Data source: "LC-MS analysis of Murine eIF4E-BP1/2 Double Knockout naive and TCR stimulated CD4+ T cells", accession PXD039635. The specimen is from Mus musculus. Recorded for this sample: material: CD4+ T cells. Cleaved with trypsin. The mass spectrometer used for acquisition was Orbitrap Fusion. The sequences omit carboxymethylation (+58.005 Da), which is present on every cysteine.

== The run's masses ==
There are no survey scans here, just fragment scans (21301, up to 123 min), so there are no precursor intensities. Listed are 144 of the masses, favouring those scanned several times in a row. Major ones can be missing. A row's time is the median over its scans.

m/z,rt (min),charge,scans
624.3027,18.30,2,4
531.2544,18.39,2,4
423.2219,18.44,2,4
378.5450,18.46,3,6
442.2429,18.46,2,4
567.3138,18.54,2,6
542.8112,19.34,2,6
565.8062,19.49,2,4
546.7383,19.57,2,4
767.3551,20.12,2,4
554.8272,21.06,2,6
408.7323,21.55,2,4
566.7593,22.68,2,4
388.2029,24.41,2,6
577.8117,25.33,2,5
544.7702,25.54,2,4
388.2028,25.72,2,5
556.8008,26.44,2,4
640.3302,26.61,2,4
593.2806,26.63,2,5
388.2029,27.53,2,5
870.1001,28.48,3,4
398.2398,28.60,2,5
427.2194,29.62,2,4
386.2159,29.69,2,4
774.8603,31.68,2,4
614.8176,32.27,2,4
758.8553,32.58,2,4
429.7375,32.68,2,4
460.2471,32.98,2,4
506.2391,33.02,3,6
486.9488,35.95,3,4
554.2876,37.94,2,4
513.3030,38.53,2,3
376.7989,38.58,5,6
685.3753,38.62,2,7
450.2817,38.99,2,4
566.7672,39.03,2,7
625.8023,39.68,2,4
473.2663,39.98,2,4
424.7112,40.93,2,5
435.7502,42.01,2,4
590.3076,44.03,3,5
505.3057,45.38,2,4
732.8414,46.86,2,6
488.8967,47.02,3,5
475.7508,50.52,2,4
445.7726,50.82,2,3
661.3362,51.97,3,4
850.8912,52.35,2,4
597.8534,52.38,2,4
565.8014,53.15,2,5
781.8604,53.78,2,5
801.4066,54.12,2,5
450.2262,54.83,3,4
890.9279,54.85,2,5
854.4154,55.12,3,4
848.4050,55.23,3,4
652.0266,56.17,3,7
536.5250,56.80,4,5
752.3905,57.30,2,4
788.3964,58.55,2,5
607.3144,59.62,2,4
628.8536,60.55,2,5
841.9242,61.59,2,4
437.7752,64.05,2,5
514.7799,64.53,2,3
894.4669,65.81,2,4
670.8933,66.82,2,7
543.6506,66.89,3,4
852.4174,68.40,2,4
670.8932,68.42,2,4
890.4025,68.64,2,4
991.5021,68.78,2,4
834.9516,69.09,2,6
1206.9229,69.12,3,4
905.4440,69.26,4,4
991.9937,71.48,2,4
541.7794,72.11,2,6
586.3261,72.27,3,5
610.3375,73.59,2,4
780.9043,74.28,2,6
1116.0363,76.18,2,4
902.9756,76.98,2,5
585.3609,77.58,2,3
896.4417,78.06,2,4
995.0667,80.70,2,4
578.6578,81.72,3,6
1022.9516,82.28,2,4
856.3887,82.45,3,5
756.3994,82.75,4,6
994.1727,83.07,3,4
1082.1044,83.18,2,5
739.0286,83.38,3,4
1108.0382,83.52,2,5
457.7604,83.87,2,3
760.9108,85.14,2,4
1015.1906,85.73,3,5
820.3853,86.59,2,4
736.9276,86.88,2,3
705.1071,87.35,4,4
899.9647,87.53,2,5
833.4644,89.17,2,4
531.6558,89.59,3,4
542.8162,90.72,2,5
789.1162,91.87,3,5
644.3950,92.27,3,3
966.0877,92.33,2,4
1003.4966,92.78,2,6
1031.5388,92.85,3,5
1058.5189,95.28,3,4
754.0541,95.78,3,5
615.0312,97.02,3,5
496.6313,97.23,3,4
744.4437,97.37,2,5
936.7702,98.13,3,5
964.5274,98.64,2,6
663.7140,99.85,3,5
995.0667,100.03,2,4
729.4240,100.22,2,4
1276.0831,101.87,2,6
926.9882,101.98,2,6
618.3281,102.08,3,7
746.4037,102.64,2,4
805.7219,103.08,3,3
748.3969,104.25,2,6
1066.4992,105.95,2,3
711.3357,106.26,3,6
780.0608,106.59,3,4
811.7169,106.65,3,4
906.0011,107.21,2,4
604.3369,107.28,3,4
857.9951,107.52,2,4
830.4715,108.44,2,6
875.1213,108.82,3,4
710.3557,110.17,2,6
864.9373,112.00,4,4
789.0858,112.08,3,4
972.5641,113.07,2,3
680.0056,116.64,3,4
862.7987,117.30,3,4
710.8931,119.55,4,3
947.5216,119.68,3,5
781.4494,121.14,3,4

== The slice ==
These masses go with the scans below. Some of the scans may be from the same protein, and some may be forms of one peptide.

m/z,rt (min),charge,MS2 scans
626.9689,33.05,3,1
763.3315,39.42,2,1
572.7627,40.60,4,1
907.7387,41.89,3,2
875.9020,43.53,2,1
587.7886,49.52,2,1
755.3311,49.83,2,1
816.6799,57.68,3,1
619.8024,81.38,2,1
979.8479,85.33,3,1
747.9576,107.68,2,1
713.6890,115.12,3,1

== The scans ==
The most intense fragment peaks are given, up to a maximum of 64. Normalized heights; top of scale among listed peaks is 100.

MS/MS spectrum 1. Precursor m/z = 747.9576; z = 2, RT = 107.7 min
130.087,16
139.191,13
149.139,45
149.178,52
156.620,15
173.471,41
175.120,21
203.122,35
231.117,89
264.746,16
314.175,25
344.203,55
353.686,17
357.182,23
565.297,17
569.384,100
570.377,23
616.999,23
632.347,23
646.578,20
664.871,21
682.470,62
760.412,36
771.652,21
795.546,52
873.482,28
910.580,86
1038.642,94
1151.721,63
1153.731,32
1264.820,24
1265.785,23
What each peak is: 175.120 y1+ | 569.384 y5+ | 682.470 y6+ | 795.546 y7+ | 910.580 y8+ | 1038.642 y9+ | 1151.721 y10+ | 1264.820 y11+ | 231.117 b2+ | 344.203 b3+ | 203.122 a2+ | 357.182 int LQD
Ranking:
1. MVILQDLLPALIR, 0.99

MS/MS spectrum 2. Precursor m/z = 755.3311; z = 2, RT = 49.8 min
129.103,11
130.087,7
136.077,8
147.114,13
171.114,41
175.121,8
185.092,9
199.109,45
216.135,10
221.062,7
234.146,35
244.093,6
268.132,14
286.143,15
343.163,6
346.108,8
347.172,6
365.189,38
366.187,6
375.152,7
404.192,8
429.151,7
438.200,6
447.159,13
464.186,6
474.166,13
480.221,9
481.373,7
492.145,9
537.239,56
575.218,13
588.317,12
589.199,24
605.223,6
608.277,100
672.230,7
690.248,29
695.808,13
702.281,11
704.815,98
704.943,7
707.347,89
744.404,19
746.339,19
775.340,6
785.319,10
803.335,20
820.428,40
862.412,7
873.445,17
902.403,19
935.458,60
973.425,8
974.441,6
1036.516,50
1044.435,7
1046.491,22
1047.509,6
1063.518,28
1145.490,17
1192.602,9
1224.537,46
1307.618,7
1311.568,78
What each peak is: 147.114 y1+ | 234.146 y2+ | 365.189 y3+ | 480.221 y4+ | 537.239 y5+ | 608.277 y6+ | 707.347 y7+ | 820.428 y8+ | 935.458 y9+ | 1063.518 y10+ | 1224.537 y11+ | 1311.568 y12+ | 704.815 y13++ | 199.109 b2+ | 286.143 b3+ | 447.159 b4+ | 575.218 b5+ | 690.248 b6+ | 803.335 b7+ | 902.403 b8+ | 1145.490 b11+ | 129.103 y1-H2O+ | 130.087 y1-NH3+ | 216.135 y2-H2O+ | 1046.491 y10-NH3+ | 695.808 y13-H2O++ | 268.132 b3-H2O+ | 429.151 b4-H2O+ | 672.230 b6-H2O+ | 785.319 b7-H2O+ | 171.114 a2+ | 775.340 a7+ | 746.339 precursor-H2O++ | 185.092 int PS | 244.093 int QD | 343.163 int VAGD | 346.108 int PSC | 492.145 int SCQD | 589.199 int PSCQD | 702.281 int PSCQDI
Ranking:
1. TPSCQDIVAGDMSK, 0.99
Probably co-isolated: TTDGVYEGVAIGGDR/2 at m/z 755.36, with 175.121 y1+ | 347.172 y3+ | 375.152 b4+ | 404.192 y4+ | 588.317 y6+ | 744.404 y8+ | 1036.516 y10+ | 1192.602 y12+

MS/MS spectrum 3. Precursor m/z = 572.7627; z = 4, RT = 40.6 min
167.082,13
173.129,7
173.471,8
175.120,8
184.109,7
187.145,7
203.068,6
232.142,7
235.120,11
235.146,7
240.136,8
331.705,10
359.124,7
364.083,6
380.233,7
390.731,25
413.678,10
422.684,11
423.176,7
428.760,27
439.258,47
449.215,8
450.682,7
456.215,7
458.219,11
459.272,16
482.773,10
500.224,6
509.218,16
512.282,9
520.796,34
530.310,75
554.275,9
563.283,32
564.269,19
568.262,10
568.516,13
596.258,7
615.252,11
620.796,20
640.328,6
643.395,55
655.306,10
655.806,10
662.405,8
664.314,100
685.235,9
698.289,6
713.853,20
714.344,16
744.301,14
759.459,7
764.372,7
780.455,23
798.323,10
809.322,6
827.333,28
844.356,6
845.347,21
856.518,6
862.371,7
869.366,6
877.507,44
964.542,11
What each peak is: 175.120 y1+ | 232.142 y2+ | 459.272 y4+ | 530.310 y5+ | 643.395 y6+ | 780.455 y7+ | 390.731 y7++ | 877.507 y8+ | 439.258 y8++ | 964.542 y9+ | 482.773 y9++ | 563.283 y10++ | 620.796 y11++ | 664.314 y12++ | 713.853 y13++ | 764.372 y14++ | 862.371 b7+ | 554.275 y10-H2O++ | 655.306 y12-H2O++ | 655.806 y12-NH3++ | 500.224 b4-NH3+ | 615.252 b5-NH3+ | 744.301 b6-NH3+ | 844.356 b7-H2O+ | 845.347 b7-NH3+ | 422.684 b7-H2O++ | 423.176 b7-NH3++ | 568.262 precursor-H2O++++ | 568.516 precursor-NH3++++ | 203.068 int SD | 235.120 int PH | 364.083 int SDC
Ranking:
1. QMEKDETVSDCSPHIANIGR, 0.99

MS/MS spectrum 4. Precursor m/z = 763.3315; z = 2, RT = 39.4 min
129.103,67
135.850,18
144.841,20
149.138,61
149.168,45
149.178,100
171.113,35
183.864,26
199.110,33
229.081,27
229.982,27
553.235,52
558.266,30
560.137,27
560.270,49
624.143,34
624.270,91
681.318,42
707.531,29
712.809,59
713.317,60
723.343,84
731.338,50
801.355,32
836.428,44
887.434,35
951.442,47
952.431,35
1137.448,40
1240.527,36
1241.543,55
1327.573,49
Relative to scan 2, the neutral mass is about 16.00 Da heavier. Recurring here: that scan's b2+. Moved by the same mass: scan 2's y5+ to 553.235, y6+ to 624.270, y7+ to 723.343, y8+ to 836.428, y9+ to 951.442.
What each peak is: 553.235 y5+ | 624.270 y6+ | 723.343 y7+ | 836.428 y8+ | 951.442 y9+ | 1240.527 y11+ | 1327.573 y12+ | 712.809 y13++ | 199.110 b2+ | 129.103 y1-H2O+ | 560.270 y6-CH4SO+ | 171.113 a2+ | 731.338 precursor-CH4SO++ | 713.317 y13++ isotope
Ranking:
1. TPSCQDIVAGDM(+15.99)SK, 0.99

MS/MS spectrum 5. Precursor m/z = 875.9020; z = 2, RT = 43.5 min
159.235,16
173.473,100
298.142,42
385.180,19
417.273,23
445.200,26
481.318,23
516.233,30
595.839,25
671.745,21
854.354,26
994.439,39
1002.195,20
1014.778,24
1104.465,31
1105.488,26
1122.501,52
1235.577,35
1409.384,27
What each peak is: 994.439 y9+ | 1122.501 y10+ | 1235.577 y11+ | 445.200 b4+ | 516.233 b5+ | 1105.488 y10-NH3+ | 298.142 b3-H2O+
Ranking:
1. DTVEAIQEEETSSQGK, 0.90

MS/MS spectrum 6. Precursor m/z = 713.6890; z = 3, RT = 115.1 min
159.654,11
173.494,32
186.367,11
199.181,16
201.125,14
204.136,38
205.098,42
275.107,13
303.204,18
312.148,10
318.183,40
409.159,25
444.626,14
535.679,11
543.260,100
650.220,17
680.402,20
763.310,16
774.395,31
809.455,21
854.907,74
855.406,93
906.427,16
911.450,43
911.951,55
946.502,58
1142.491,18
What each peak is: 204.136 y2+ | 303.204 y3+ | 680.402 y6+ | 809.455 y7+ | 946.502 y8+ | 774.395 y13++ | 854.907 y14++ | 911.450 y15++ | 205.098 b2+ | 318.183 b3+ | 201.125 int TV | 275.107 int IC | 543.260 int HEIY | 855.406 y14++ isotope | 911.951 y15++ isotope
Ranking:
1. FGIICMEDLIHEIYTVGK, 0.99

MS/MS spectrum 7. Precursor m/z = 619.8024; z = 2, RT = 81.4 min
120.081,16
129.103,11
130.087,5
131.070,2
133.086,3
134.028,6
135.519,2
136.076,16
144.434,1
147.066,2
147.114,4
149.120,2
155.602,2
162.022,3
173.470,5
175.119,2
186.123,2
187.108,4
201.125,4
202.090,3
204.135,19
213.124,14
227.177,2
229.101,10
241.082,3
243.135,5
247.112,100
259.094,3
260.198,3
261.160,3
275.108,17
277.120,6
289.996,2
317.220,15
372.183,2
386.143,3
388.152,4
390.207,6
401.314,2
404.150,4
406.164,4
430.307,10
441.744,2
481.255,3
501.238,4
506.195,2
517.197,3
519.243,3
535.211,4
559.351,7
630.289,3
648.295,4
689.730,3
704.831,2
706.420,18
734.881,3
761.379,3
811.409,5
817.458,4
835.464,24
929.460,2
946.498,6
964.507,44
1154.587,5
What each peak is: 147.114 y1+ | 204.135 y2+ | 317.220 y3+ | 430.307 y4+ | 559.351 y5+ | 706.420 y6+ | 835.464 y7+ | 964.507 y8+ | 275.108 b2+ | 404.150 b3+ | 129.103 y1-H2O+ | 130.087 y1-NH3+ | 186.123 y2-H2O+ | 187.108 y2-NH3+ | 817.458 y7-H2O+ | 946.498 y8-H2O+ | 386.143 b3-H2O+ | 134.028 a1+ | 247.112 a2+ | 227.177 int LL | 241.082 int EE-H2O | 243.135 int LE | 259.094 int EE | 277.120 int EF | 372.183 int LEE | 388.152 int EEF-H2O | 390.207 int FEL | 406.164 int EEF | 535.211 int EEFE | 120.081 Imm-F
Ranking:
1. CLEEFELLGK, 0.99

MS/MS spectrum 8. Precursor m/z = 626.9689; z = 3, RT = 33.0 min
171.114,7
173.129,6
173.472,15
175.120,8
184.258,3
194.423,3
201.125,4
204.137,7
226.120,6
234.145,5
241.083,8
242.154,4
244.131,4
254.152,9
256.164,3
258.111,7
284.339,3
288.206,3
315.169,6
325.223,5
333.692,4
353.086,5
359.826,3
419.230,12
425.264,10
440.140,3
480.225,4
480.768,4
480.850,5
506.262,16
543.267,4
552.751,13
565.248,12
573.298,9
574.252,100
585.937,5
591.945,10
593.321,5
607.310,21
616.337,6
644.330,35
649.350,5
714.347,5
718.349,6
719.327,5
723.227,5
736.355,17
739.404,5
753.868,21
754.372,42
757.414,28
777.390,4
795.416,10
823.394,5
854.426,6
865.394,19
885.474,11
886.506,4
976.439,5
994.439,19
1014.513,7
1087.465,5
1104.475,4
Compared with scan 5, the neutral mass is about 128.10 Da heavier. Recurring here: scan 5's y9+. Shifted by that mass: that scan's b4+ to 573.298 (b5+ here), b5+ to 644.330 (b6+ here).
What each peak is: 204.137 y2+ | 419.230 y4+ | 506.262 y5+ | 607.310 y6+ | 736.355 y7+ | 865.394 y8+ | 994.439 y9+ | 244.131 b2+ | 573.298 b5+ | 644.330 b6+ | 757.414 b7+ | 885.474 b8+ | 1014.513 b9+ | 315.169 y3-NH3+ | 718.349 y7-H2O+ | 719.327 y7-NH3+ | 976.439 y9-H2O+ | 1104.475 y10-H2O+ | 552.751 y10-H2O++ | 226.120 b2-H2O+ | 739.404 b7-H2O+ | 616.337 a6+
Ranking:
1. KDTVEAIQEEETSSQGK, 0.99

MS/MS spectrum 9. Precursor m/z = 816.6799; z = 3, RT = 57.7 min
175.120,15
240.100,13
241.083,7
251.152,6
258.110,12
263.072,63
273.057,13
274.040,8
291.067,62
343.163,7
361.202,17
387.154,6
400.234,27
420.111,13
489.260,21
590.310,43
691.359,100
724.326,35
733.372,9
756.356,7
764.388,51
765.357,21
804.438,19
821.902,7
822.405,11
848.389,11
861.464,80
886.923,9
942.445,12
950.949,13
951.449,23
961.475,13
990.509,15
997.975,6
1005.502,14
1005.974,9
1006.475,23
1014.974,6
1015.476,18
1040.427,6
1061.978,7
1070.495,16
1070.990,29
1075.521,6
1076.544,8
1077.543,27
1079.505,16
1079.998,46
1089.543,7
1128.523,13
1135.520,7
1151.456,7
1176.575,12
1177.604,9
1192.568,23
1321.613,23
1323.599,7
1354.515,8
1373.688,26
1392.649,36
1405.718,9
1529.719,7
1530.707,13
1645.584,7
What each peak is: 175.120 y1+ | 361.202 y2+ | 489.260 y3+ | 590.310 y4+ | 691.359 y5+ | 804.438 y6+ | 861.464 y7+ | 990.509 y8+ | 1077.543 y9+ | 1192.568 y10+ | 1321.613 y11+ | 1392.649 y12+ | 1529.719 y13+ | 765.357 y13++ | 821.902 y14++ | 950.949 y16++ | 1014.974 y17++ | 1079.505 y18++ | 291.067 b2+ | 420.111 b3+ | 756.356 y13-H2O++ | 1005.974 y17-H2O++ | 1070.495 y18-H2O++ | 1070.990 y18-NH3++ | 273.057 b2-H2O+ | 263.072 a2+ | 240.100 int EQ-H2O | 251.152 int LH | 258.110 int EQ | 387.154 int EEQ | 822.405 y14++ isotope | 951.449 y16++ isotope
Ranking:
1. CEEQEELHAEDSEGLTTQWR, 0.99

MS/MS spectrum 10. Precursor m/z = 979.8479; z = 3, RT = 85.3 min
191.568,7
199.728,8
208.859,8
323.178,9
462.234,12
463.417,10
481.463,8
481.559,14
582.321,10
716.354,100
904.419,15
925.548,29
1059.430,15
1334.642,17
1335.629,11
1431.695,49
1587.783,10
What each peak is: 462.234 y4+ | 904.419 y8+ | 1334.642 y12+ | 1431.695 y13+ | 716.354 y13++ | 925.548 b8+
Ranking:
1. VITLEQQLPVSANLPPGYLNVNDAESR, 0.60

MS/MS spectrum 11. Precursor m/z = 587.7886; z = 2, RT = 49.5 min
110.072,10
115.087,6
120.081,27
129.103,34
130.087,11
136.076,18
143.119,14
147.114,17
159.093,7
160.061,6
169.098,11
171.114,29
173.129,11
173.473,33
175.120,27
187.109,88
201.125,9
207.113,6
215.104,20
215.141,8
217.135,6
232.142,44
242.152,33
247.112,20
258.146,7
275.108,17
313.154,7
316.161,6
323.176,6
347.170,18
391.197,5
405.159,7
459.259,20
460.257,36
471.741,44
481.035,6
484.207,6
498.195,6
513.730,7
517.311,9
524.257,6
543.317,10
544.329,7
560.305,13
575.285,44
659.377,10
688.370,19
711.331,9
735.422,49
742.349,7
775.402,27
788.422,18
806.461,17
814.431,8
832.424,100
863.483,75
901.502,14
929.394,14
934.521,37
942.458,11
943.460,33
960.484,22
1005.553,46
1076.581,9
What each peak is: 175.120 y1+ | 232.142 y2+ | 347.170 y3+ | 460.257 y4+ | 575.285 y5+ | 688.370 y6+ | 775.402 y7+ | 832.424 y8+ | 960.484 y9+ | 215.104 b2+ | 943.460 y9-NH3+ | 471.741 y9-H2O++ | 187.109 a2+ | 173.129 int SL-CO | 201.125 int SL | 258.146 int GSL
Ranking:
1. DVQGSLDLDGR, 0.99

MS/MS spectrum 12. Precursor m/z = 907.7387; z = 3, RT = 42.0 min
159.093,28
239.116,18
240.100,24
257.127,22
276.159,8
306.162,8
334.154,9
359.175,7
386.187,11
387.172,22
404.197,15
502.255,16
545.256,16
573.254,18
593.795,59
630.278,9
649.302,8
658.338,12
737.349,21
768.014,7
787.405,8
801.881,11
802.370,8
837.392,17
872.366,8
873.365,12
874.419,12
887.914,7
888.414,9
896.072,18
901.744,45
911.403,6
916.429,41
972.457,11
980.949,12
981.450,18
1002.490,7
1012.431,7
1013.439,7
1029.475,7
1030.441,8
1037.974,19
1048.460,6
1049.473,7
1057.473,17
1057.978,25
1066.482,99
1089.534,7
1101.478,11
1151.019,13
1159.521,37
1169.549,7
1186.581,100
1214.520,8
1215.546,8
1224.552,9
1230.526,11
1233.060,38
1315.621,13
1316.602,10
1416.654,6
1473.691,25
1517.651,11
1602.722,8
What each peak is: 276.159 y2+ | 502.255 y4+ | 787.405 y6+ | 1002.490 y8+ | 1089.534 y9+ | 1186.581 y10+ | 593.795 y10++ | 1315.621 y11+ | 1416.654 y12+ | 1473.691 y13+ | 737.349 y13++ | 1602.722 y14+ | 801.881 y14++ | 837.392 y15++ | 887.914 y16++ | 916.429 y17++ | 980.949 y18++ | 1037.974 y19++ | 1066.482 y20++ | 1159.521 y21++ | 1233.060 y22++ | 257.127 b2+ | 404.197 b3+ | 1048.460 b9+ | 1169.549 y10-NH3+ | 649.302 y11-H2O++ | 1029.475 y19-NH3++ | 1057.473 y20-H2O++ | 1057.978 y20-NH3++ | 1151.019 y21-NH3++ | 1224.552 y22-NH3++ | 239.116 b2-H2O+ | 240.100 b2-NH3+ | 386.187 b3-H2O+ | 387.172 b3-NH3+ | 573.254 b4-NH3+ | 630.278 b5-NH3+ | 872.366 b7-H2O+ | 873.365 b7-NH3+ | 1030.441 b9-H2O+ | 1101.478 b10-H2O+ | 1230.526 b11-H2O+ | 1517.651 b14-H2O+ | 1214.520 b22-H2O++ | 901.744 precursor-H2O+++ | 159.093 Imm-W | 888.414 y16++ isotope | 981.450 y18++ isotope | 1049.473 b9+ isotope
Ranking:
1. QQFWGNEGTAEGTEPSQSERPEEK, 0.99

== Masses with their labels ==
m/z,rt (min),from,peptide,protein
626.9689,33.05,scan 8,KDTVEAIQEEETSSQGK,Dock11
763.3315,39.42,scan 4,TPSCQDIVAGDM(+15.99)SK,Lsp1
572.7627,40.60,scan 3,QMEKDETVSDCSPHIANIGR,Capzb
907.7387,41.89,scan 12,QQFWGNEGTAEGTEPSQSERPEEK,Lsp1
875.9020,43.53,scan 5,DTVEAIQEEETSSQGK,Dock11
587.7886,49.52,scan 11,DVQGSLDLDGR,Dock11
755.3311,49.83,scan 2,TPSCQDIVAGDMSK,Lsp1
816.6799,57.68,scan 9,CEEQEELHAEDSEGLTTQWR,Lsp1
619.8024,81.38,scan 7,CLEEFELLGK,Eif3c
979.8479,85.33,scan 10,VITLEQQLPVSANLPPGYLNVNDAESR (uncertain),"Dock11, if the peptide is right"
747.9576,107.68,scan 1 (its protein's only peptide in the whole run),MVILQDLLPALIR,Traf3ip3 (rests on one peptide)
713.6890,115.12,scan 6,FGIICMEDLIHEIYTVGK,Rpl7

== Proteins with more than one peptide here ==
- Scans 2, 4, 9 and 12: 3 peptides of Lymphocyte-specific protein 1 (Lsp1, P19973). These scans cover residues 10-29, 97-120 and 271-284 of its 330 residues.
- Scans 5, 8 and 11: 3 peptides of Dedicator of cytokinesis protein 11 (Dock11, A2AF47). These scans cover residues 283-299 and 537-547 of its 2073 residues. Scan 10 may belong here too.